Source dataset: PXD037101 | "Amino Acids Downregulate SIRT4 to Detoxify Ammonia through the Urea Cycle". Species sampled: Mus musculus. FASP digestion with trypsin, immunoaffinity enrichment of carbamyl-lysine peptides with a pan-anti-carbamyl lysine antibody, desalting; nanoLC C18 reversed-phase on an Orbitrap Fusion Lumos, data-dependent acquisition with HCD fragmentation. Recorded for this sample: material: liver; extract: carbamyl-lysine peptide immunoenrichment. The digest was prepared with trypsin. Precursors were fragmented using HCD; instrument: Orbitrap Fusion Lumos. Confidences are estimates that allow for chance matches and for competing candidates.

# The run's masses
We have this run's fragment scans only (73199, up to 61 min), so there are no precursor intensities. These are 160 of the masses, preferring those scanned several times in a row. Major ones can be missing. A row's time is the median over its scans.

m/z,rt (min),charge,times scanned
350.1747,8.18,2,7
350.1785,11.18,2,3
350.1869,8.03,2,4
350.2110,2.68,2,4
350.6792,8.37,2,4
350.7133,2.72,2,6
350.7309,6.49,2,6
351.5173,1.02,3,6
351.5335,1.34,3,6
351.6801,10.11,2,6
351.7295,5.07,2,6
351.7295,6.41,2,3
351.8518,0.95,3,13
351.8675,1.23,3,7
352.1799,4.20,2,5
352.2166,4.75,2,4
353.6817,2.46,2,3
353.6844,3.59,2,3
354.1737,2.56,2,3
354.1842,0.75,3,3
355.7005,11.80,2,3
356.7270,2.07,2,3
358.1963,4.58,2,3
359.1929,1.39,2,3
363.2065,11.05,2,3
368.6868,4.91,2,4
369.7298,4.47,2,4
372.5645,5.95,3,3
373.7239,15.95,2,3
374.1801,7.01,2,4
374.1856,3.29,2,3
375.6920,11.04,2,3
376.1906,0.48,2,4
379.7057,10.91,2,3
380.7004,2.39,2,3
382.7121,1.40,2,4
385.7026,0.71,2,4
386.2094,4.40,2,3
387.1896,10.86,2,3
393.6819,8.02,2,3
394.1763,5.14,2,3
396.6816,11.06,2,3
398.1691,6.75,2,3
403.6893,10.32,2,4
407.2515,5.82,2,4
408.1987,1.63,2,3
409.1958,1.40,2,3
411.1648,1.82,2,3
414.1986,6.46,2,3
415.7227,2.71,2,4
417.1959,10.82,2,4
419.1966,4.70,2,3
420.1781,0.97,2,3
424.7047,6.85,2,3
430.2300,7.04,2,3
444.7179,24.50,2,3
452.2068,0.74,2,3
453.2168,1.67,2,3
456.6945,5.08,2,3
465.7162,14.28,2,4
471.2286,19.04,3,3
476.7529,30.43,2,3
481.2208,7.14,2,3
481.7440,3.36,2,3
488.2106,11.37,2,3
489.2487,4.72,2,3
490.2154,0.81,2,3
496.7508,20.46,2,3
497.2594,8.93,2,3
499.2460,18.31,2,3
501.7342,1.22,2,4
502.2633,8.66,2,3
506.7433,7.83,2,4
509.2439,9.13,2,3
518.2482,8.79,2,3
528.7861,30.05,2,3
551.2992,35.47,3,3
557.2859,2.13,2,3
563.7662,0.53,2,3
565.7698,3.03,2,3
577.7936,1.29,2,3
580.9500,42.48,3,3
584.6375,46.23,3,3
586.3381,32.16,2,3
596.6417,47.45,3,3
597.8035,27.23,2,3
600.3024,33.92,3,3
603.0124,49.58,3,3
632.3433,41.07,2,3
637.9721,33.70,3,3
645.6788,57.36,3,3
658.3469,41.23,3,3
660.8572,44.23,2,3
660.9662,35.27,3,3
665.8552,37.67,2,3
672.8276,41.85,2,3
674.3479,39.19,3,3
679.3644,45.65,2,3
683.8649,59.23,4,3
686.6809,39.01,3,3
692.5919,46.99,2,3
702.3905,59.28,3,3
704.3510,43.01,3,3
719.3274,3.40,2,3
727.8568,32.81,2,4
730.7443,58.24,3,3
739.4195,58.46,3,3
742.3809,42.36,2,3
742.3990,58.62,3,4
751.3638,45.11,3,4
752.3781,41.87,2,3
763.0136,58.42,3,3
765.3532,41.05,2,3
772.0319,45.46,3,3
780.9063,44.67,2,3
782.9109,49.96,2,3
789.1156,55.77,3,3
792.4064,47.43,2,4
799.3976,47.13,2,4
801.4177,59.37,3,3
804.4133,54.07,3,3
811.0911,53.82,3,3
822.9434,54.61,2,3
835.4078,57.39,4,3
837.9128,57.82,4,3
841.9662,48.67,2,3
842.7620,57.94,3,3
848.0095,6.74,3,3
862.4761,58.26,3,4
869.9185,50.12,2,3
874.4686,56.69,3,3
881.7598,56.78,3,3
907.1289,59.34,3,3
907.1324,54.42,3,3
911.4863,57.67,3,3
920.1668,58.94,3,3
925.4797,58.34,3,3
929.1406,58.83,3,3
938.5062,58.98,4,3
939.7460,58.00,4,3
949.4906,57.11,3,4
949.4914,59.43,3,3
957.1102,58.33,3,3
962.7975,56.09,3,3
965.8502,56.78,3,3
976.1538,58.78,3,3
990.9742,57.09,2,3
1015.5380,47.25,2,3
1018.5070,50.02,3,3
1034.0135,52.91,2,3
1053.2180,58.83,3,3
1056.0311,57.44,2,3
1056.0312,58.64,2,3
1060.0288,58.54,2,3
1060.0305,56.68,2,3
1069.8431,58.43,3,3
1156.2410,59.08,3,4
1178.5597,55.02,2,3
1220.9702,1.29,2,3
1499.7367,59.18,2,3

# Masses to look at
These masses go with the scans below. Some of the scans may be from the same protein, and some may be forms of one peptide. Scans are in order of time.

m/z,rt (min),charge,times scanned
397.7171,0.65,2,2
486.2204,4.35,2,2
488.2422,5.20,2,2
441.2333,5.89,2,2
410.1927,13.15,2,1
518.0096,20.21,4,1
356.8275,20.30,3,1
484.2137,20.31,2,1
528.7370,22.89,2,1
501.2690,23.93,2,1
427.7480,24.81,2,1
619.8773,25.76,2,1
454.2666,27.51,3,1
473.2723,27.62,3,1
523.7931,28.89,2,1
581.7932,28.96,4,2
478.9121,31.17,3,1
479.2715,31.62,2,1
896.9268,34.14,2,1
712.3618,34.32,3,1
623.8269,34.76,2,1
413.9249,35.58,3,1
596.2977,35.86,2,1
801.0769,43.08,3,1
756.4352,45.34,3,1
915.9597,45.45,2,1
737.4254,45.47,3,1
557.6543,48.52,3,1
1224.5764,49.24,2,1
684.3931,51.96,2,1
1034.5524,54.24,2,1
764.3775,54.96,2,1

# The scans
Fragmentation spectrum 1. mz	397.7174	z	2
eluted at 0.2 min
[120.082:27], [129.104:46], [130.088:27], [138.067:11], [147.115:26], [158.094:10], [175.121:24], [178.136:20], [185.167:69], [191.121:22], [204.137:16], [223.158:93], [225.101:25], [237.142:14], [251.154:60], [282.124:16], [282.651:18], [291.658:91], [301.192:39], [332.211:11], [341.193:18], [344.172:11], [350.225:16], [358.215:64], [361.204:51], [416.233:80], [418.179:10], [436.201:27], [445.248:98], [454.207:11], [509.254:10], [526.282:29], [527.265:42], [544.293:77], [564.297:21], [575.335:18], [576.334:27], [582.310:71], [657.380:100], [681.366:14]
First choice: HLQPSGR
Assignment confidence: very strong, 99%
From: S-adenosylmethionine synthase isoform type-1 (Mat1a, Q91X83) (or a close relative)
Ion assignments: 158.09 is y1-17, 175.12 is y1, 223.16 is a2, 251.15 is b2, 361.20 is b3-18, 416.23 is y4, 526.28 is y5-18, 527.27 is y5-17, 544.29 is y5, 657.38 is y6
Likely co-fragmented peptide: LVHSGPGK, charge 2, m/z 397.73; its peaks: 147.12 is y1, 204.14 is y2, 301.19 is y3, 350.23 is b3, 358.22 is y4, 445.25 is y5, 582.31 is y6

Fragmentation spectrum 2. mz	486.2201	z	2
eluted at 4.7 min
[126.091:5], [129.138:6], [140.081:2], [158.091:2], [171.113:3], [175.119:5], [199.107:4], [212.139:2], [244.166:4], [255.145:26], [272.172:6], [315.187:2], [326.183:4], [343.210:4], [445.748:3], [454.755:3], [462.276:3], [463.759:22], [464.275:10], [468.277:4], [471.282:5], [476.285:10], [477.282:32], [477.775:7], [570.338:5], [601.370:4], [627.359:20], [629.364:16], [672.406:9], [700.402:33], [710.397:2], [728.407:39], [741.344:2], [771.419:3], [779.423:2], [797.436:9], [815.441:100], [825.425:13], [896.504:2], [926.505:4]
First choice: ETSSEYQK
Assignment confidence: weak, 60%
From: Histamine N-methyltransferase (Hnmt, Q91VF2), if the peptide is right
Ion assignments: 741.34 is y6

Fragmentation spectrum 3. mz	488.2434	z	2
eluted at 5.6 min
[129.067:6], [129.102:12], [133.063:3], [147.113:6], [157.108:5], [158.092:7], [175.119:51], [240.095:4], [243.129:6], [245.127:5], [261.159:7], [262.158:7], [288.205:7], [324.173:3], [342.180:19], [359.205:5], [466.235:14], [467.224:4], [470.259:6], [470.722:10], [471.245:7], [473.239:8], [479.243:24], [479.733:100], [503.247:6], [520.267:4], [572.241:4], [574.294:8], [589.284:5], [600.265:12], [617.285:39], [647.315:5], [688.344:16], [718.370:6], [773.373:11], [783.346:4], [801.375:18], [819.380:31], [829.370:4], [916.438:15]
First choice: RMNTNPSR
Assignment confidence: very strong, 99%
From: Large ribosomal subunit protein uL13 (Rpl13a, P19253)
Ion assignments: 157.11 is y1-18, 158.09 is y1-17, 175.12 is y1, 245.13 is y2-17, 342.18 is y3-17, 359.21 is y3, 473.24 is y4, 479.24 is p-18(2+), 479.73 is p-17(2+), 503.25 is b4, 574.29 is y5, 600.27 is b5-17, 617.29 is b5, 688.34 is y6, 773.37 is a7, 783.35 is b7-18, 801.38 is b7, 819.38 is y7

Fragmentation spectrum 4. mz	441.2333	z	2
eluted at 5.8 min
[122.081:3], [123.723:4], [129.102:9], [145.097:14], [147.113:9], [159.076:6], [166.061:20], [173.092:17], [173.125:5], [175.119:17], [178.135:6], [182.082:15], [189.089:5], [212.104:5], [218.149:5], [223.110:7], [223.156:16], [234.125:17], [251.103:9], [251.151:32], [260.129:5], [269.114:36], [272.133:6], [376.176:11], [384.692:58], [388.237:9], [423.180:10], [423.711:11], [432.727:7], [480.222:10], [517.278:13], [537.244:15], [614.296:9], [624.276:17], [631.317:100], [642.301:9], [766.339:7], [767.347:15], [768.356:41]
First choice: LHNEVNR
Assignment confidence: strong, 95%
From: FAD-linked sulfhydryl oxidase ALR (Gfer, P56213) (or a close relative)
Ion assignments: 175.12 is y1, 223.16 is a2, 251.15 is b2, 272.13 is y2-17, 376.18 is y6-17(2+), 384.69 is y6(2+), 388.24 is y3, 432.73 is p-17(2+), 480.22 is internal-HNEV, 517.28 is y4, 614.30 is y5-17, 631.32 is y5

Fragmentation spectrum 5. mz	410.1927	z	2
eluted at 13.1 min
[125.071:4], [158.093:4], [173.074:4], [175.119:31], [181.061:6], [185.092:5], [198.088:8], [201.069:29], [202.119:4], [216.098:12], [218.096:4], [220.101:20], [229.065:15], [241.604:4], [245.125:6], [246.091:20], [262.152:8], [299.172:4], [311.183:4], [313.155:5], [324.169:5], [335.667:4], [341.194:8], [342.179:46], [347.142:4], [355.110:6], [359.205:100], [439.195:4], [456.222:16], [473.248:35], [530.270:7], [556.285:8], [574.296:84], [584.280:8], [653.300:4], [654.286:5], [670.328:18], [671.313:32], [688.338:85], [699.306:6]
Relative to scan 3, the neutral mass is about 156.10 Da lighter. The peaks in common include scan 3's y1, y3, y4, y5 and y6. Moved by the same mass: that scan's b4 to 347.14 (b3 here).
First choice: MNTNPSR
Assignment confidence: very strong, 99%
From: Large ribosomal subunit protein uL13 (Rpl13a, P19253)
Ion assignments: 158.09 is y1-17, 175.12 is y1, 185.09 is internal-PS, 198.09 is internal-NT-18, 216.10 is internal-NT, 218.10 is a2, 229.07 is b2-17, 245.13 is y2-17, 246.09 is b2, 262.15 is y2, 335.67 is y6-18(2+), 341.19 is y3-18, 342.18 is y3-17, 347.14 is b3, 359.21 is y3, 456.22 is y4-17, 473.25 is y4, 556.29 is y5-18, 574.30 is y5, 670.33 is y6-18, 671.31 is y6-17, 688.34 is y6

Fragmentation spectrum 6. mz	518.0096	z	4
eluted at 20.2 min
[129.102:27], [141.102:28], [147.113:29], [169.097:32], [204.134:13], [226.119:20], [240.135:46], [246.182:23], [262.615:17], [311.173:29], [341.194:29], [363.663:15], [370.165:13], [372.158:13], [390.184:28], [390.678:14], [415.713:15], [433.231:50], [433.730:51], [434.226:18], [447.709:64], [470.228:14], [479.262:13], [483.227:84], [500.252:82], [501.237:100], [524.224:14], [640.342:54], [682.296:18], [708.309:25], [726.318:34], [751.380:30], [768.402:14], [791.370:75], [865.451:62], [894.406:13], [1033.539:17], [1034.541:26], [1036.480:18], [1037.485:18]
First choice: HRDDTTPAAAPAPQGLEHGK
Assignment confidence: very strong, 99%
From: FAD-linked sulfhydryl oxidase ALR (Gfer, P56213)
Ion assignments: 129.10 is y1-18, 141.10 is internal-PA-28, 147.11 is y1, 169.10 is internal-PA, 204.13 is y2, 226.12 is internal-PQ, 240.14 is internal-PAA, 262.62 is b4(2+), 311.17 is internal-PAAA, 341.19 is y3, 363.66 is b6(2+), 433.23 is y8(2+), 433.73 is y8(2+) isotope, 447.71 is b8(2+), 479.26 is internal-PAAAPA, 483.23 is b9(2+), 524.22 is b4, 640.34 is y6, 708.31 is b6-18, 726.32 is b6, 751.38 is y7-17, 768.40 is y7, 865.45 is y8, 894.41 is b8, 1033.54 is y10, 1036.48 is b10, 1037.49 is b10 isotope

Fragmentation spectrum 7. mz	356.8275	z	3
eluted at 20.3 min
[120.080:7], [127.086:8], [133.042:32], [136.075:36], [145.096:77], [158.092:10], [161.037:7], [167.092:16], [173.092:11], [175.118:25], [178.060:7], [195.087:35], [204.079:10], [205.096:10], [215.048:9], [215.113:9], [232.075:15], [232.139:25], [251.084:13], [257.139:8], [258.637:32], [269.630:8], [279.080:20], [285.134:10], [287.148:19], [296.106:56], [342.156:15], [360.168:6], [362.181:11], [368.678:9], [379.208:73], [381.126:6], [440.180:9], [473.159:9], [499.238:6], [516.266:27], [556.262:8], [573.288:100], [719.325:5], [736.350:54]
First choice: TAC[Carbamidomethyl]YGHFGR
Assignment confidence: very strong, 99%
From: S-adenosylmethionine synthase isoform type-1 (Mat1a, Q91X83)
Ion assignments: 120.08 is F immonium, 133.04 is C(cam) immonium, 136.08 is Y immonium, 145.10 is a2, 158.09 is y1-17, 167.09 is internal-GH-28, 173.09 is b2, 175.12 is y1, 195.09 is internal-GH, 204.08 is internal-AC[Carbamidomethyl]-28, 205.10 is internal-FG, 215.11 is y2-17, 232.08 is internal-AC[Carbamidomethyl], 232.14 is y2, 257.14 is internal-HF-28, 258.64 is y4(2+), 285.13 is internal-HF, 287.15 is y5(2+), 342.16 is internal-GHF, 360.17 is y6-17(2+), 362.18 is y3-17, 368.68 is y6(2+), 379.21 is y3, 440.18 is y7-17(2+), 499.24 is y4-17, 516.27 is y4, 556.26 is y5-17, 573.29 is y5, 719.33 is y6-17, 736.35 is y6

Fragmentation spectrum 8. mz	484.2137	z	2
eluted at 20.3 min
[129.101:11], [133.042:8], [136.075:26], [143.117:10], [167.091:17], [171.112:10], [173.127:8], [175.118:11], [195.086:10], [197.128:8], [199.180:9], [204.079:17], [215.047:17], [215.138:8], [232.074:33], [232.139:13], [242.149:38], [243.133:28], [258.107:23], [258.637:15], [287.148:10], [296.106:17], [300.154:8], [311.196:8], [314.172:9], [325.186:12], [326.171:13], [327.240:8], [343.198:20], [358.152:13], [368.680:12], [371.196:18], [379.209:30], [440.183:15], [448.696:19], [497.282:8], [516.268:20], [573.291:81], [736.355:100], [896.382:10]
Against scan 7, the neutral mass is about 101.05 Da lighter. The peaks in common include that scan's y2, y3, y4, y4(2+), y5, y5(2+), y6 and y6(2+).
First choice: AC[Carbamidomethyl]YGHFGR
Assignment confidence: very strong, 99%
From: S-adenosylmethionine synthase isoform type-1 (Mat1a, Q91X83)
Ion assignments: 133.04 is C(cam) immonium, 136.08 is Y immonium, 167.09 is internal-GH-28, 175.12 is y1, 195.09 is internal-GH, 204.08 is a2, 232.07 is b2, 232.14 is y2, 258.64 is y4(2+), 287.15 is y5(2+), 358.15 is internal-YGH, 368.68 is y6(2+), 379.21 is y3, 440.18 is y7-17(2+), 448.70 is y7(2+), 516.27 is y4, 573.29 is y5, 736.36 is y6, 896.38 is y7

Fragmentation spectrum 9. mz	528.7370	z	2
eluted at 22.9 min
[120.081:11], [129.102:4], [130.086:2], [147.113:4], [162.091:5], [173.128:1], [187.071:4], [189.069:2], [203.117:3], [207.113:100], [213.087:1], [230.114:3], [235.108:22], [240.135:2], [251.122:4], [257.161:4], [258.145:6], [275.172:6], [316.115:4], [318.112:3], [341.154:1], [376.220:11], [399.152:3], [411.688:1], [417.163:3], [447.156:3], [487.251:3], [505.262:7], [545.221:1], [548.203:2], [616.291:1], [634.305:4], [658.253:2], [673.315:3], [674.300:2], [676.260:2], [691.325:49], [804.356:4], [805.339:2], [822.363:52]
First choice: SFMGEETQK
Assignment confidence: very strong, 99%
From: SEC14-like protein 4 (Sec14l4, Q8R0F9)
Ion assignments: 120.08 is F immonium, 129.10 is y1-18, 130.09 is y1-17, 147.11 is y1, 187.07 is internal-GE, 189.07 is internal-MG, 207.11 is a2, 230.11 is internal-TQ, 235.11 is b2, 257.16 is y2-18, 258.15 is y2-17, 275.17 is y2, 316.12 is internal-GEE, 318.11 is internal-MGE, 376.22 is y3, 411.69 is y7(2+), 417.16 is internal-GEET, 447.16 is internal-MGEE, 487.25 is y4-18, 505.26 is y4, 616.29 is y5-18, 634.31 is y5, 673.32 is y6-18, 674.30 is y6-17, 691.33 is y6, 804.36 is y7-18, 805.34 is y7-17, 822.36 is y7

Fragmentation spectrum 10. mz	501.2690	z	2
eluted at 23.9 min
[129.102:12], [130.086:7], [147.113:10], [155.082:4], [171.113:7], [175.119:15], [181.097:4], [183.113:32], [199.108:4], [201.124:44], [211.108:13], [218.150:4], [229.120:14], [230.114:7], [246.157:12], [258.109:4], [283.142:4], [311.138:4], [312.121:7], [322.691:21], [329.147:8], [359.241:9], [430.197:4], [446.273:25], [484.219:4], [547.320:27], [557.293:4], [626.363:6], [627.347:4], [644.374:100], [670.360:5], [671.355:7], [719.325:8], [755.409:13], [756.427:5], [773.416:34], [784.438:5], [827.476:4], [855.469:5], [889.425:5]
First choice: EVEPTSIAR
Assignment confidence: very strong, 99%
From: Protein AMBP (Ambp, Q07456)
Ion assignments: 171.11 is internal-PT-28, 175.12 is y1, 181.10 is internal-PT-18, 199.11 is internal-PT, 201.12 is a2, 211.11 is b2-18, 229.12 is b2, 246.16 is y2, 322.69 is y6(2+), 359.24 is y3, 446.27 is y4, 547.32 is y5, 626.36 is y6-18, 627.35 is y6-17, 644.37 is y6, 755.41 is y7-18, 773.42 is y7

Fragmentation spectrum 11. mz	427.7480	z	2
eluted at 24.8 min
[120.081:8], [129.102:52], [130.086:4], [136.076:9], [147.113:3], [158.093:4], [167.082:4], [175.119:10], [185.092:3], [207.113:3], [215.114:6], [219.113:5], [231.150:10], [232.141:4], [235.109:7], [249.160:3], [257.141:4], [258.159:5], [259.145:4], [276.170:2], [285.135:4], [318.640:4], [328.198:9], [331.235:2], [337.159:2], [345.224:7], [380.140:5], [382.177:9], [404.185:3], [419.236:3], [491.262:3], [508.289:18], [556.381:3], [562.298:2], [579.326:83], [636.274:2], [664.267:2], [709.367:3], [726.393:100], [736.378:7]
First choice: KFAYLGR
Assignment confidence: very strong, 99%
From: Large ribosomal subunit protein uL13 (Rpl13a, P19253)
Ion assignments: 120.08 is F immonium, 136.08 is Y immonium, 158.09 is y1-17, 175.12 is y1, 207.11 is internal-AY-28, 215.11 is y2-17, 219.11 is internal-FA, 232.14 is y2, 235.11 is internal-AY, 258.16 is b2-18, 259.15 is b2-17, 276.17 is b2, 328.20 is y3-17, 345.22 is y3, 382.18 is internal-FAY, 419.24 is p-17(2+), 491.26 is y4-17, 508.29 is y4, 562.30 is y5-17, 579.33 is y5, 709.37 is y6-17, 726.39 is y6

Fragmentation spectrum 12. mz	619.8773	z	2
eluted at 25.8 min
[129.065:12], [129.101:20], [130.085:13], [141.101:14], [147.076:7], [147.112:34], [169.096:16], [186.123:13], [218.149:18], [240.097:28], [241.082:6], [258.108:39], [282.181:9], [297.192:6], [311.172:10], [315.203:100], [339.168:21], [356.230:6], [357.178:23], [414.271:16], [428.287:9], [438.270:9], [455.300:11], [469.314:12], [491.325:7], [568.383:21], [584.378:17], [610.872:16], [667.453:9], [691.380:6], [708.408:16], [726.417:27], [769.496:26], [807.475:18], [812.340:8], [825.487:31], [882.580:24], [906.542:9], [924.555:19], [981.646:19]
First choice: EQVIK[Carbamidomethyl]AVVPAK
Assignment confidence: strong, 90%
From: S-adenosylmethionine synthase isoform type-1 (Mat1a, Q91X83)
Ion assignments: 129.10 is y1-18, 130.09 is y1-17, 141.10 is internal-PA-28, 147.11 is y1, 169.10 is internal-PA, 218.15 is y2, 240.10 is b2-18, 241.08 is b2-17, 258.11 is b2, 297.19 is y3-18, 315.20 is y3, 339.17 is b3-18, 356.23 is internal-K[Carbamidomethyl]AV, 357.18 is b3, 414.27 is y4, 455.30 is internal-K[Carbamidomethyl]AVV, 469.31 is internal-VIK[Carbamidomethyl]A, 491.33 is y9(2+), 584.38 is y6, 610.87 is p-18(2+), 708.41 is b6-18, 726.42 is b6, 769.50 is y7, 807.48 is b7-18, 825.49 is b7, 882.58 is y8, 906.54 is b8-18, 924.56 is b8, 981.65 is y9

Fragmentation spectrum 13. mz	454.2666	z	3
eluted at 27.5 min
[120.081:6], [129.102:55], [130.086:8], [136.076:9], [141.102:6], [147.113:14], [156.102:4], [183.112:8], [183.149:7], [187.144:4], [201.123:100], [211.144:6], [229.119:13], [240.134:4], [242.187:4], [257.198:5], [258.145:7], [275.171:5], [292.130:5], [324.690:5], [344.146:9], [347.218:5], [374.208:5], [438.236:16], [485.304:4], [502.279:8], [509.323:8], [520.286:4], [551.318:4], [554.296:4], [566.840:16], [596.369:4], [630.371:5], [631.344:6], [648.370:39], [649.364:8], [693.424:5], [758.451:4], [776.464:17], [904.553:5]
First choice: DLDLKKPIYQK
Assignment confidence: very strong, 99%
From: S-adenosylmethionine synthase isoform type-1 (Mat1a, Q91X83)
Ion assignments: 129.10 is y1-18, 130.09 is y1-17, 136.08 is Y immonium, 147.11 is y1, 183.15 is internal-PI-28, 201.12 is a2, 211.14 is internal-PI, 229.12 is b2, 242.19 is internal-LK, 257.20 is internal-KK, 258.15 is y2-17, 275.17 is y2, 292.13 is internal-YQ, 324.69 is y5(2+), 344.15 is b3, 374.21 is internal-PIY, 438.24 is y3, 485.30 is internal-DLKK, 509.32 is y8(2+), 551.32 is y4, 566.84 is y9(2+), 631.34 is y5-17, 648.37 is y5, 776.46 is y6, 904.55 is y7

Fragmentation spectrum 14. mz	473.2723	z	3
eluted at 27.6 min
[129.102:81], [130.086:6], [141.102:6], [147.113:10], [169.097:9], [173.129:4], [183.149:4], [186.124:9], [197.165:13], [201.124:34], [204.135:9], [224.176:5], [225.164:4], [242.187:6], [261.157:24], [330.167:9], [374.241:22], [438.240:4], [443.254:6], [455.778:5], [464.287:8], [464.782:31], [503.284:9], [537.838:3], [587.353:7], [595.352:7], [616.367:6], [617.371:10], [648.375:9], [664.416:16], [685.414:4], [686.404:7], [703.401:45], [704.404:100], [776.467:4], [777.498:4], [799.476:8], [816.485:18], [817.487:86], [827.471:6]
First choice: DLDLK[Carbamidomethyl]KPIYQK
Assignment confidence: very weak, 30%
Alternatives: DLDLKK[Carbamidomethyl]PIYQK, very weak, 10%
From: S-adenosylmethionine synthase isoform type-1 (Mat1a, Q91X83), if the peptide is right
Ion assignments (best match): 129.10 is y1-18, 130.09 is y1-17, 147.11 is y1, 201.12 is a2, 438.24 is y3, 537.84 is y8(2+), 595.35 is y9(2+), 648.38 is y5, 776.47 is y6

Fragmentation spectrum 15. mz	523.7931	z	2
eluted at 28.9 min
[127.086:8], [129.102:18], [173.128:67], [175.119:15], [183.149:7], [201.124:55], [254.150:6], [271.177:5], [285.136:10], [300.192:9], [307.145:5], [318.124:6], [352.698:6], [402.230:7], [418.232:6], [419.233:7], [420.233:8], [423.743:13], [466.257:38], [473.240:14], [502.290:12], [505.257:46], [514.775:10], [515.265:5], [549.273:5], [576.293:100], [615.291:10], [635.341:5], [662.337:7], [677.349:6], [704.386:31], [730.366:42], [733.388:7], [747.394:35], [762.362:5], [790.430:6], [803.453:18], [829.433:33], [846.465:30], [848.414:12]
First choice: SLVK[Carbamyl]AGLC[Carbamidomethyl]R
Assignment confidence: strong, 90%
From: S-adenosylmethionine synthase isoform type-1 (Mat1a, Q91X83)
Ion assignments: 173.13 is a2, 175.12 is y1, 201.12 is b2, 271.18 is internal-VK[Carbamyl], 300.19 is b3, 318.12 is y2-17, 505.26 is y4, 576.29 is y5, 730.37 is y6-17, 747.39 is y6, 829.43 is y7-17, 846.47 is y7

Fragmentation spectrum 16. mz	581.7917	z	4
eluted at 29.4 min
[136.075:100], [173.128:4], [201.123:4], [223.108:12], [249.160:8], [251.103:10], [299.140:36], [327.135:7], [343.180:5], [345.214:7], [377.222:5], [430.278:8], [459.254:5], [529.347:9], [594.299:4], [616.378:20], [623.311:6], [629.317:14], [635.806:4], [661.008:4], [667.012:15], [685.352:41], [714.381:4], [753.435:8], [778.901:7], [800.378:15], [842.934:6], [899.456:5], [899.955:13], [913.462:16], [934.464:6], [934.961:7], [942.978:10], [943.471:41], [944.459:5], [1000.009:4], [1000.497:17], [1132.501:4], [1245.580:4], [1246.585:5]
First choice: YYLSNQERPQYEHSVVVGR
Assignment confidence: strong, 90%
From: SEC14-like protein 4 (Sec14l4, Q8R0F9)
Ion assignments: 136.08 is Y immonium, 173.13 is internal-LS-28, 201.12 is internal-LS, 299.14 is a2, 327.14 is b2, 377.22 is y7(2+), 430.28 is y4, 529.35 is y5, 616.38 is y6, 753.44 is y7, 899.46 is y15(2+), 934.46 is y16-17(2+), 934.96 is y16-17(2+) isotope, 942.98 is y16(2+)
Likely co-fragmented peptide: YSLDPENPTK, charge 2, m/z 582.28; its peaks: 251.10 is b2, 345.21 is y3, 459.25 is y4, 685.35 is y6, 800.38 is y7, 913.46 is y8, 1000.50 is y9

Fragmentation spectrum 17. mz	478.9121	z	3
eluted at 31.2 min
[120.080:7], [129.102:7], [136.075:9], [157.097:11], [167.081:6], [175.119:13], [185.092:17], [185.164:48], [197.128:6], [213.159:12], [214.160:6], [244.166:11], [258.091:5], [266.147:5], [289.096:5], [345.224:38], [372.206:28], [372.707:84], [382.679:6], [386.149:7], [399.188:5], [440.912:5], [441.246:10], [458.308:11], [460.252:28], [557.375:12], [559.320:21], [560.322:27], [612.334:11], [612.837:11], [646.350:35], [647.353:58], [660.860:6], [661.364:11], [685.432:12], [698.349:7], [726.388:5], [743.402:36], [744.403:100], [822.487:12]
First choice: QLVC[Carbamidomethyl]HVSGFYPK
Assignment confidence: very weak, 30%
From: Antigen-presenting glycoprotein CD1d1 (Cd1d1, P11609) (or a close relative), if the peptide is right
Ion assignments: 120.08 is F immonium, 129.10 is y1-18, 136.08 is Y immonium, 244.17 is y2, 698.35 is y6

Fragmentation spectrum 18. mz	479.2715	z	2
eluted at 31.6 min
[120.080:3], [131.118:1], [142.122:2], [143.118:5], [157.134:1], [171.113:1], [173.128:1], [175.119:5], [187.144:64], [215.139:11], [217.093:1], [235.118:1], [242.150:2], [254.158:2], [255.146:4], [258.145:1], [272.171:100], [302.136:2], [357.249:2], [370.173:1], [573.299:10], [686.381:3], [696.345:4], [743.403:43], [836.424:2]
First choice: TIGISVDPR
Assignment confidence: very strong, 99%
From: Large ribosomal subunit protein eL13 (Rpl13, P47963)
Ion assignments: 143.12 is internal-IG-28, 171.11 is internal-IG, 175.12 is y1, 187.14 is a2, 215.14 is b2, 255.15 is y2-17, 258.15 is internal-GIS, 272.17 is y2, 302.14 is internal-SVD, 370.17 is y3-17, 573.30 is y5, 743.40 is y7

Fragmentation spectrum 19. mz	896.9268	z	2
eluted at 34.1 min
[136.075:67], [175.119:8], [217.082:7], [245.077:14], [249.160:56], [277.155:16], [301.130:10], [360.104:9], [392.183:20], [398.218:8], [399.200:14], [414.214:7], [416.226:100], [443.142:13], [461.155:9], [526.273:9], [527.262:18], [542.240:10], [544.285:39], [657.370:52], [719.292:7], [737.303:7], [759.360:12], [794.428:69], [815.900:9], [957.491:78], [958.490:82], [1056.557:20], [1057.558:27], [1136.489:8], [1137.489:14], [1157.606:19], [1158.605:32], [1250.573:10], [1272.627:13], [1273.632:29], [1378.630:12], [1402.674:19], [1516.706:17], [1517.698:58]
Compared with scan 1, this peptide measures about 998.42 Da heavier. The peaks in common include that scan's y1, y4, y5 and y6.
First choice: YLDEDTVYHLQPSGR
Assignment confidence: very strong, 99%
From: S-adenosylmethionine synthase isoform type-1 (Mat1a, Q91X83)
Ion assignments: 136.08 is Y immonium, 175.12 is y1, 217.08 is internal-DT, 245.08 is internal-DE, 249.16 is a2, 277.16 is b2, 301.13 is internal-YH, 360.10 is internal-DED, 392.18 is b3, 398.22 is y4-18, 399.20 is y4-17, 414.21 is internal-YHL, 416.23 is y4, 461.16 is internal-DEDT, 526.27 is y5-18, 527.26 is y5-17, 544.29 is y5, 657.37 is y6, 719.29 is b6-18, 737.30 is b6, 794.43 is y7, 957.49 is y8, 958.49 is y8 isotope, 1056.56 is y9, 1136.49 is b9, 1157.61 is y10, 1272.63 is y11, 1516.71 is y13

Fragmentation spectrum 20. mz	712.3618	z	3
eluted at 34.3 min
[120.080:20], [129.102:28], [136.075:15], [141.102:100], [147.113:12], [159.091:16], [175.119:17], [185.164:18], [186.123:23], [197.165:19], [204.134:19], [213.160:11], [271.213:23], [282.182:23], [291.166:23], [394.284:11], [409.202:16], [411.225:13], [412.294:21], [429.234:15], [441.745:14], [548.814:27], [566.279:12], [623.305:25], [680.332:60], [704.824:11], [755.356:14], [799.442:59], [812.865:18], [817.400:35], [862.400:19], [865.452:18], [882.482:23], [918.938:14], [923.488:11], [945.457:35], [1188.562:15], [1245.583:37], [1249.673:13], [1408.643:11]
First choice: K[Carbamidomethyl]IIVDTYGGWGAHGGGAFSGK
Assignment confidence: moderate, 65%
Alternatives: [Carbamidomethyl]-KIIVDTYGGWGAHGGGAFSGK, very weak, 25%
From: S-adenosylmethionine synthase isoform type-1 (Mat1a, Q91X83) (or a close relative)
Ion assignments (best match): 120.08 is F immonium, 129.10 is y1-18, 136.08 is Y immonium, 141.10 is b2-18(2+), 147.11 is y1, 159.09 is W immonium, 185.16 is internal-IV-28, 186.12 is y2-18, 204.13 is y2, 213.16 is internal-IV, 271.21 is a2, 282.18 is b2-17, 291.17 is y3, 394.28 is b3-18, 409.20 is y9(2+), 412.29 is b3, 429.23 is internal-IVDT, 566.28 is y12(2+), 680.33 is y8, 704.82 is y15(2+), 755.36 is y16(2+), 812.87 is y17(2+), 817.40 is y9, 862.40 is y18(2+), 918.94 is y19(2+), 945.46 is y11, 1188.56 is y13, 1245.58 is y14, 1408.64 is y15

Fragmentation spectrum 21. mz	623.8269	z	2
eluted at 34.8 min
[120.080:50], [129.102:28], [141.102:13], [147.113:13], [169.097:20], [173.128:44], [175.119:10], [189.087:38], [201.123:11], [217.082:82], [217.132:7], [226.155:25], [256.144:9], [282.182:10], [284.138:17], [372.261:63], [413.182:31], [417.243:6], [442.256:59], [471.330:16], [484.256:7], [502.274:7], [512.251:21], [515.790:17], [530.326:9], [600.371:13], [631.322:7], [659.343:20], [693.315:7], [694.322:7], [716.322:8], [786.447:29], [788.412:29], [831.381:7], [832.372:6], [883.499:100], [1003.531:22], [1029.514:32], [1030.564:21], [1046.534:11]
First choice: SEFPWEVPKK
Assignment confidence: very strong, 99%
From: S-adenosylmethionine synthase isoform type-1 (Mat1a, Q91X83)
Ion assignments: 120.08 is F immonium, 129.10 is y1-18, 147.11 is y1, 189.09 is a2, 217.08 is b2, 226.16 is internal-PK, 256.14 is internal-PW-28, 284.14 is internal-PW, 372.26 is y3, 413.18 is internal-PWE, 442.26 is y7(2+), 471.33 is y4, 512.25 is internal-PWEV, 515.79 is y8(2+), 600.37 is y5, 786.45 is y6, 883.50 is y7, 1030.56 is y8

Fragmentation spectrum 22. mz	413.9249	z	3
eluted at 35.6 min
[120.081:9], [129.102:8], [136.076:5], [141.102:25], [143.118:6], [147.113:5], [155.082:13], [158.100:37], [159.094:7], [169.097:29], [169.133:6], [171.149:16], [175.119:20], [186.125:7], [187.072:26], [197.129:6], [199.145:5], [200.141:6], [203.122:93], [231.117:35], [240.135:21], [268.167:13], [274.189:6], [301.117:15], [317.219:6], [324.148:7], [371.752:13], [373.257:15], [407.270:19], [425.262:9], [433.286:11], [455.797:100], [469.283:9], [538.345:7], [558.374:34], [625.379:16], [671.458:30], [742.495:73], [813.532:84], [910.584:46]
First choice: MVVPAALK[Carbamidomethyl]VVR
Assignment confidence: strong, 90%
From: Large ribosomal subunit protein uL13 (Rpl13a, P19253)
Ion assignments: 141.10 is internal-PA-28, 169.10 is internal-PA, 169.13 is internal-VP-28, 171.15 is internal-VV-28, 175.12 is y1, 197.13 is internal-VP, 199.15 is internal-VV, 203.12 is a2, 231.12 is b2, 240.14 is internal-PAA, 268.17 is internal-VPA, 274.19 is y2, 371.75 is y6(2+), 373.26 is y3, 407.27 is y7(2+), 455.80 is y8(2+), 558.37 is y4, 671.46 is y5, 742.50 is y6, 813.53 is y7, 910.58 is y8

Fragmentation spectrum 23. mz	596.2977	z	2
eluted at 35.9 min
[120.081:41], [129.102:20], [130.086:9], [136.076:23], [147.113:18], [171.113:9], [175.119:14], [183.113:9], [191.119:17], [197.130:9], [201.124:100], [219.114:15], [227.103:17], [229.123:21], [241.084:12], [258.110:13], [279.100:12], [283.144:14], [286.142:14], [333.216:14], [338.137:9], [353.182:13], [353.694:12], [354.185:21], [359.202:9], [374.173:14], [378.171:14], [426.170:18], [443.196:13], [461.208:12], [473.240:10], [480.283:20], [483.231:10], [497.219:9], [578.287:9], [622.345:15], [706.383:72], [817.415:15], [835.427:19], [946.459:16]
First choice: DLQEPEFSVK
Assignment confidence: very strong, 99%
From: Histamine N-methyltransferase (Hnmt, Q91VF2)
Ion assignments: 120.08 is F immonium, 129.10 is y1-18, 130.09 is y1-17, 147.11 is y1, 201.12 is a2, 227.10 is internal-EP, 229.12 is b2, 258.11 is internal-QE, 333.22 is y3, 353.69 is y6(2+), 374.17 is internal-PEF, 461.21 is internal-PEFS, 473.24 is y8-18(2+), 480.28 is y4, 706.38 is y6, 817.42 is y7-18, 835.43 is y7, 946.46 is y8-17

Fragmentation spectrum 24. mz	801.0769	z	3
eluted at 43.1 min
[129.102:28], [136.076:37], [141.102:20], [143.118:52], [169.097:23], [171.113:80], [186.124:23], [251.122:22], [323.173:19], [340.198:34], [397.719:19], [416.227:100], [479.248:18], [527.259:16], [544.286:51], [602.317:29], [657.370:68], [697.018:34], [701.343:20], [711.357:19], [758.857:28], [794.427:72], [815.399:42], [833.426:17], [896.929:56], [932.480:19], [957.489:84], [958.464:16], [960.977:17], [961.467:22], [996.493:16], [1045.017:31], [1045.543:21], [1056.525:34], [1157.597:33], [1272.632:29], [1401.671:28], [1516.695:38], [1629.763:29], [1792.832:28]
First choice: no confident match

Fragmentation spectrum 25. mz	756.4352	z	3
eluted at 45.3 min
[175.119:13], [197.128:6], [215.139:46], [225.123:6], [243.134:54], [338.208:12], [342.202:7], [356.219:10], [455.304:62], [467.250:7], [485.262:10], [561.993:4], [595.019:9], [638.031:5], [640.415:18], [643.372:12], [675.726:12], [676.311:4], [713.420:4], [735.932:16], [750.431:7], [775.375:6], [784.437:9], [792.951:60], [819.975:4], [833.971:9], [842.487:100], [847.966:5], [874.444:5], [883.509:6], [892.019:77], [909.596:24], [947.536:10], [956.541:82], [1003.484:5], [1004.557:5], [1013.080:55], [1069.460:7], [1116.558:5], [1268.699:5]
First choice: ELLEVVNK[Carbamidomethyl]NFDLRPGVIVR
Assignment confidence: strong, 90%
From: S-adenosylmethionine synthase isoform type-1 (Mat1a, Q91X83)
Ion assignments: 175.12 is y1, 215.14 is a2, 225.12 is b2-18, 243.13 is b2, 338.21 is b3-18, 342.20 is internal-LEV, 356.22 is b3, 455.30 is y8(2+), 467.25 is b4-18, 485.26 is b4, 638.03 is y16(3+), 640.42 is y6, 643.37 is y11(2+), 675.73 is y17(3+), 713.42 is y18(3+), 735.93 is y12(2+), 750.43 is p-18(3+), 784.44 is y13-17(2+), 792.95 is y13(2+), 833.97 is y14-17(2+), 842.49 is y14(2+), 883.51 is y15-17(2+), 892.02 is y15(2+), 909.60 is y8, 947.54 is y16-18(2+), 956.54 is y16(2+), 1013.08 is y17(2+), 1268.70 is y11-17

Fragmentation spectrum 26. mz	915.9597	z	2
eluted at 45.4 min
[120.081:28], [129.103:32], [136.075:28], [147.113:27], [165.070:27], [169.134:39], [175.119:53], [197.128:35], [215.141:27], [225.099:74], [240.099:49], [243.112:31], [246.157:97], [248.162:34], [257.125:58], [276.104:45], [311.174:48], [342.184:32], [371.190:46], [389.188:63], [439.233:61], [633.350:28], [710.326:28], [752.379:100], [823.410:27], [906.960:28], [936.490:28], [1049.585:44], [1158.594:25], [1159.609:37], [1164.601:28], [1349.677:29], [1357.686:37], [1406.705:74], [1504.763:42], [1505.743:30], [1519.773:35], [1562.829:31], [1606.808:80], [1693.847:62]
First choice: HSSLGGQDIILYWDAR
Assignment confidence: very strong, 99%
From: Antigen-presenting glycoprotein CD1d1 (Cd1d1, P11609) (or a close relative)
Ion assignments: 136.08 is Y immonium, 175.12 is y1, 225.10 is b2, 246.16 is y2, 710.33 is y5, 823.41 is y6, 906.96 is p-18(2+), 936.49 is y7, 1049.59 is y8, 1164.60 is y9, 1349.68 is y11, 1406.71 is y12, 1519.77 is y13, 1606.81 is y14, 1693.85 is y15

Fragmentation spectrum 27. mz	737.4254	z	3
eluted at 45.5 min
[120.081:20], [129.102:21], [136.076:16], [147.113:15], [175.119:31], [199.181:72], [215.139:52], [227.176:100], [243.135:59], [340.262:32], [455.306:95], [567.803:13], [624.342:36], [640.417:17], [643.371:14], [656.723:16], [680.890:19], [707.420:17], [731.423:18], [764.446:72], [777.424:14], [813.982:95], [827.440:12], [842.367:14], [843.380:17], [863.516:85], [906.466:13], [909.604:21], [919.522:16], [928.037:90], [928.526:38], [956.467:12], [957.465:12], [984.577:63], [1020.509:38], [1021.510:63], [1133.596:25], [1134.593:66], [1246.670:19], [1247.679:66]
Relative to scan 25, the neutral mass is about 57.03 Da lighter. Recurring here: scan 25's b2, y1, y6, y8, y8(2+) and y11(2+). Moved by the same mass, divided by the ion's charge: that scan's y12(2+) to 707.42, y13(2+) to 764.45, y14(2+) to 813.98, y15(2+) to 863.52, y16(2+) to 928.04.
First choice: ELLEVVNKNFDLRPGVIVR
Assignment confidence: very strong, 99%
From: S-adenosylmethionine synthase isoform type-1 (Mat1a, Q91X83)
Ion assignments: 120.08 is F immonium, 175.12 is y1, 199.18 is internal-LL-28, 215.14 is a2, 227.18 is internal-LL, 243.14 is b2, 455.31 is y8(2+), 640.42 is y6, 643.37 is y11(2+), 656.72 is y17(3+), 707.42 is y12(2+), 731.42 is p-18(3+), 764.45 is y13(2+), 777.42 is b13-17(2+), 813.98 is y14(2+), 863.52 is y15(2+), 909.60 is y8, 919.52 is y16-17(2+), 928.04 is y16(2+), 984.58 is y17(2+)

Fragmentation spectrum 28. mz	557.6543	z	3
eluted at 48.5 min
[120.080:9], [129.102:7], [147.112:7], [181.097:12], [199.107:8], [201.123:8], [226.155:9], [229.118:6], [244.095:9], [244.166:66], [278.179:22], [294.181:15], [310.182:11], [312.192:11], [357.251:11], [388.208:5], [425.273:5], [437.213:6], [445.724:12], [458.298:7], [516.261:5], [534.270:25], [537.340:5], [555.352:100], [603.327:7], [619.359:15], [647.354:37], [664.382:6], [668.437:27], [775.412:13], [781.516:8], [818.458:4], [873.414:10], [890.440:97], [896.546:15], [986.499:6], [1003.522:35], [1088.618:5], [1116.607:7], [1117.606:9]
First choice: FRETLQDLLPTLPK
Assignment confidence: very strong, 99%
From: SEC14-like protein 4 (Sec14l4, Q8R0F9)
Ion assignments: 120.08 is F immonium, 129.10 is y1-18, 147.11 is y1, 181.10 is internal-PT-18, 199.11 is internal-PT, 201.12 is internal-DL-28, 226.16 is y2-18, 229.12 is internal-DL, 244.10 is internal-QD, 244.17 is y2, 278.18 is y5(2+), 294.18 is internal-LPT-18, 312.19 is internal-LPT, 357.25 is y3, 388.21 is b6(2+), 437.21 is b7-17(2+), 445.72 is b7(2+), 458.30 is y4, 516.26 is b4-18, 534.27 is b4, 537.34 is y5-18, 555.35 is y5, 619.36 is a5, 647.35 is b5, 668.44 is y6, 775.41 is b6, 781.52 is y7, 873.41 is b7-17, 890.44 is b7, 896.55 is y8, 986.50 is b8-17, 1003.52 is b8, 1088.62 is a9, 1116.61 is b9, 1117.61 is b9 isotope

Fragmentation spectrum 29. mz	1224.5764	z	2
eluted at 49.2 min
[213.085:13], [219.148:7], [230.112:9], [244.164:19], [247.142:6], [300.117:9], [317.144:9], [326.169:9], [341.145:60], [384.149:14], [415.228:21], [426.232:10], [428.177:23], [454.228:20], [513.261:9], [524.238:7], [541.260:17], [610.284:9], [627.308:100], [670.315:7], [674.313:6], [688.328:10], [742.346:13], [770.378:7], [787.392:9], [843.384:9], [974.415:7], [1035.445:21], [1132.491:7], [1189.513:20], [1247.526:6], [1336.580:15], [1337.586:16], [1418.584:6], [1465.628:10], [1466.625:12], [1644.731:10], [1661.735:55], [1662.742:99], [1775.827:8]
First choice: FVSPDQLPVEFGGTMTDPDGNPK
Assignment confidence: very strong, 99%
From: SEC14-like protein 4 (Sec14l4, Q8R0F9)
Ion assignments: 213.09 is internal-PD, 219.15 is a2, 244.16 is y2, 247.14 is b2, 300.12 is internal-SPD, 326.17 is internal-PVE, 341.15 is internal-PDQ, 384.15 is internal-PDGN, 415.23 is y4, 428.18 is internal-SPDQ, 454.23 is internal-PDQL, 610.28 is y6-17, 627.31 is y6, 674.31 is b6, 742.35 is y7, 770.38 is b7-17, 787.39 is b7, 843.38 is y8, 974.42 is y9, 1132.49 is y11, 1189.51 is y12, 1336.58 is y13, 1337.59 is y13 isotope, 1465.63 is y14, 1466.63 is y14 isotope, 1644.73 is y16-17, 1661.74 is y16, 1662.74 is y16 isotope

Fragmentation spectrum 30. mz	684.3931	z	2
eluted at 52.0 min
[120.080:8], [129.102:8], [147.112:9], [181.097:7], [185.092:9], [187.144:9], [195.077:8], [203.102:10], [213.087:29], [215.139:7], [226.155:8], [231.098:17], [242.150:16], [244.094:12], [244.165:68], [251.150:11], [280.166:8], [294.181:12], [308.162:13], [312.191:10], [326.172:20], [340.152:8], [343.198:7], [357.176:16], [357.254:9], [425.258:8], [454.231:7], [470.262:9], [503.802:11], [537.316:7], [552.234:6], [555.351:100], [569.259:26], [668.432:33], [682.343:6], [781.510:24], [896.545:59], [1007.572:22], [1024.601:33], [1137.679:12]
Compared with scan 28, this peptide measures about 303.17 Da lighter. Shared peaks include that scan's y1, y2, y3, y5, y6, y7 and y8. Moved by the same mass: scan 28's b4 to 231.10 (b2 here).
First choice: ETLQDLLPTLPK
Assignment confidence: very strong, 99%
From: SEC14-like protein 4 (Sec14l4, Q8R0F9)
Ion assignments: 129.10 is y1-18, 147.11 is y1, 187.14 is internal-TL-28, 203.10 is a2, 213.09 is b2-18, 215.14 is internal-TL, 226.16 is y2-18, 231.10 is b2, 242.15 is internal-LQ, 244.09 is internal-QD, 244.17 is y2, 294.18 is internal-LPT-18, 312.19 is internal-LPT, 326.17 is b3-18, 343.20 is internal-TLQ, 357.18 is internal-LQD, 357.25 is y3, 454.23 is b4-18, 470.26 is internal-LQDL, 503.80 is y9-18(2+), 555.35 is y5, 569.26 is b5-18, 668.43 is y6, 682.34 is b6-18, 781.51 is y7, 896.55 is y8, 1007.57 is y9-17, 1024.60 is y9, 1137.68 is y10

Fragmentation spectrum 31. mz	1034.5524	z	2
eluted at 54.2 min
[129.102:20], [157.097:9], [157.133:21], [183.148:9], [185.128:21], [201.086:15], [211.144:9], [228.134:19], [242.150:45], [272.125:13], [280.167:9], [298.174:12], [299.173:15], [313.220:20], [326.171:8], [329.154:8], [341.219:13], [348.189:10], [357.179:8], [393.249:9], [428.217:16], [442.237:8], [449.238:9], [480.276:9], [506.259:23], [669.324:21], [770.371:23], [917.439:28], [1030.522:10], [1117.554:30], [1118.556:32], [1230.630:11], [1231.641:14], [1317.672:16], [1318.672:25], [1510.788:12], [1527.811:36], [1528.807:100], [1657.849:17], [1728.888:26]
First choice: AIGVAEPLSISIFTYGTSNK
Assignment confidence: very strong, 99%
From: S-adenosylmethionine synthase isoform type-1 (Mat1a, Q91X83)
Ion assignments: 129.10 is y1-18, 157.10 is internal-GV, 157.13 is a2, 183.15 is internal-PL-28, 185.13 is b2, 201.09 is internal-AE, 211.14 is internal-PL, 228.13 is internal-GVA, 242.15 is b3, 280.17 is internal-PLS-18, 298.17 is internal-PLS, 341.22 is b4, 348.19 is y3, 357.18 is internal-GVAE, 449.24 is y4, 506.26 is y5, 669.32 is y6, 770.37 is y7, 917.44 is y8, 1030.52 is y9, 1117.55 is y10, 1118.56 is y10 isotope, 1230.63 is y11, 1231.64 is y11 isotope, 1317.67 is y12, 1318.67 is y12 isotope, 1510.79 is y14-17, 1527.81 is y14

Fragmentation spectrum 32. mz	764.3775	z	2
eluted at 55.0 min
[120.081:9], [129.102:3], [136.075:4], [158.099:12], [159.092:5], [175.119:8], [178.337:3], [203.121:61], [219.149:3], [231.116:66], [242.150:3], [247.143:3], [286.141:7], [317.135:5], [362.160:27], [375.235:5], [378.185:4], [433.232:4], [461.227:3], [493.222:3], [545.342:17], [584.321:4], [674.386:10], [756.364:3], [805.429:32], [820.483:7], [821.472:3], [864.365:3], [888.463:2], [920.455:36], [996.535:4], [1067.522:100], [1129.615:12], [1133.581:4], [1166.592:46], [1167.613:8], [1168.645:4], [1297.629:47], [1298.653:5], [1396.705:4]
First choice: MVMVFDMEGLSLR
Assignment confidence: strong, 90%
From: SEC14-like protein 4 (Sec14l4, Q8R0F9)
Ion assignments: 120.08 is F immonium, 175.12 is y1, 203.12 is a2, 219.15 is internal-VF-28, 231.12 is b2, 247.14 is internal-VF, 362.16 is b3, 375.24 is y3, 378.19 is internal-MVF, 433.23 is a4, 461.23 is b4, 545.34 is y5, 674.39 is y6, 805.43 is y7, 920.46 is y8, 1067.52 is y9, 1166.59 is y10, 1297.63 is y11, 1396.71 is y12

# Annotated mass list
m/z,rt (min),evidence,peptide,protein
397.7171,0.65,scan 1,HLQPSGR,Mat1a (or a close relative)
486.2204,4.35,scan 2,ETSSEYQK (uncertain),"Hnmt, if the peptide is right"
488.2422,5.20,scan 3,RMNTNPSR,Rpl13a
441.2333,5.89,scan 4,LHNEVNR,Gfer (or a close relative)
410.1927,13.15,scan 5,MNTNPSR,Rpl13a
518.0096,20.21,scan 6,HRDDTTPAAAPAPQGLEHGK,Gfer
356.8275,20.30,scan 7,TAC[Carbamidomethyl]YGHFGR,Mat1a
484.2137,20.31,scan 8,AC[Carbamidomethyl]YGHFGR,Mat1a
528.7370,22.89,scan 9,SFMGEETQK,Sec14l4
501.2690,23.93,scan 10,EVEPTSIAR,Ambp
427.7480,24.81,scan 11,KFAYLGR,Rpl13a
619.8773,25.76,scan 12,EQVIK[Carbamidomethyl]AVVPAK,Mat1a
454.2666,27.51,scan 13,DLDLKKPIYQK,Mat1a
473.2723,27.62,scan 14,DLDLK[Carbamidomethyl]KPIYQK (only a guess),"Mat1a, if the peptide is right"
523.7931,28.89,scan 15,SLVK[Carbamyl]AGLC[Carbamidomethyl]R,Mat1a
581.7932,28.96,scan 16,YYLSNQERPQYEHSVVVGR,Sec14l4
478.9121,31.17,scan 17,QLVC[Carbamidomethyl]HVSGFYPK (only a guess),"Cd1d1 (or a close relative), if the peptide is right"
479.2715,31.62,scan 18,TIGISVDPR,Rpl13
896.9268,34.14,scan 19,YLDEDTVYHLQPSGR,Mat1a
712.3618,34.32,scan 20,K[Carbamidomethyl]IIVDTYGGWGAHGGGAFSGK (site uncertain),Mat1a (or a close relative)
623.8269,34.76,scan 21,SEFPWEVPKK,Mat1a
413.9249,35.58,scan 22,MVVPAALK[Carbamidomethyl]VVR,Rpl13a
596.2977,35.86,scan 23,DLQEPEFSVK,Hnmt
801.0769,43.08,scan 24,no label,-
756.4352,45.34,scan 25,ELLEVVNK[Carbamidomethyl]NFDLRPGVIVR,Mat1a
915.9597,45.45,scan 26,HSSLGGQDIILYWDAR,Cd1d1 (or a close relative)
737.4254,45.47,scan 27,ELLEVVNKNFDLRPGVIVR,Mat1a
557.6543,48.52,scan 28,FRETLQDLLPTLPK,Sec14l4
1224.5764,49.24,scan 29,FVSPDQLPVEFGGTMTDPDGNPK,Sec14l4
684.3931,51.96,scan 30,ETLQDLLPTLPK,Sec14l4
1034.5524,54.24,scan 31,AIGVAEPLSISIFTYGTSNK,Mat1a
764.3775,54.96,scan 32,MVMVFDMEGLSLR,Sec14l4

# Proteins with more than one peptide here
- Scans 1, 7, 8, 12, 13, 15, 19, 20, 21, 25, 27 and 31: 11 peptides of S-adenosylmethionine synthase isoform type-1 (Mat1a, Q91X83). These scans cover residues 225-250, 266-286, 305-313, 322-341 and 345-393 of its 396 residues. 2 of the peptides could also come from a close relative. Scan 14 may belong here too.
- Scans 3, 5, 11 and 22: 4 peptides of Large ribosomal subunit protein uL13 (Rpl13a, P19253). These scans cover residues 61-68, 118-128 and 134-140 of its 203 residues.
- Scans 4 and 6: 2 peptides of FAD-linked sulfhydryl oxidase ALR (Gfer, P56213). These scans cover residues 42-61 and 166-172 of its 198 residues. 1 of the peptides could also come from a close relative.
- Scans 9, 16, 28, 29, 30 and 32: 6 peptides of SEC14-like protein 4 (Sec14l4, Q8R0F9). These scans cover residues 19-32, 149-161, 207-215, 231-253 and 268-286 of its 403 residues.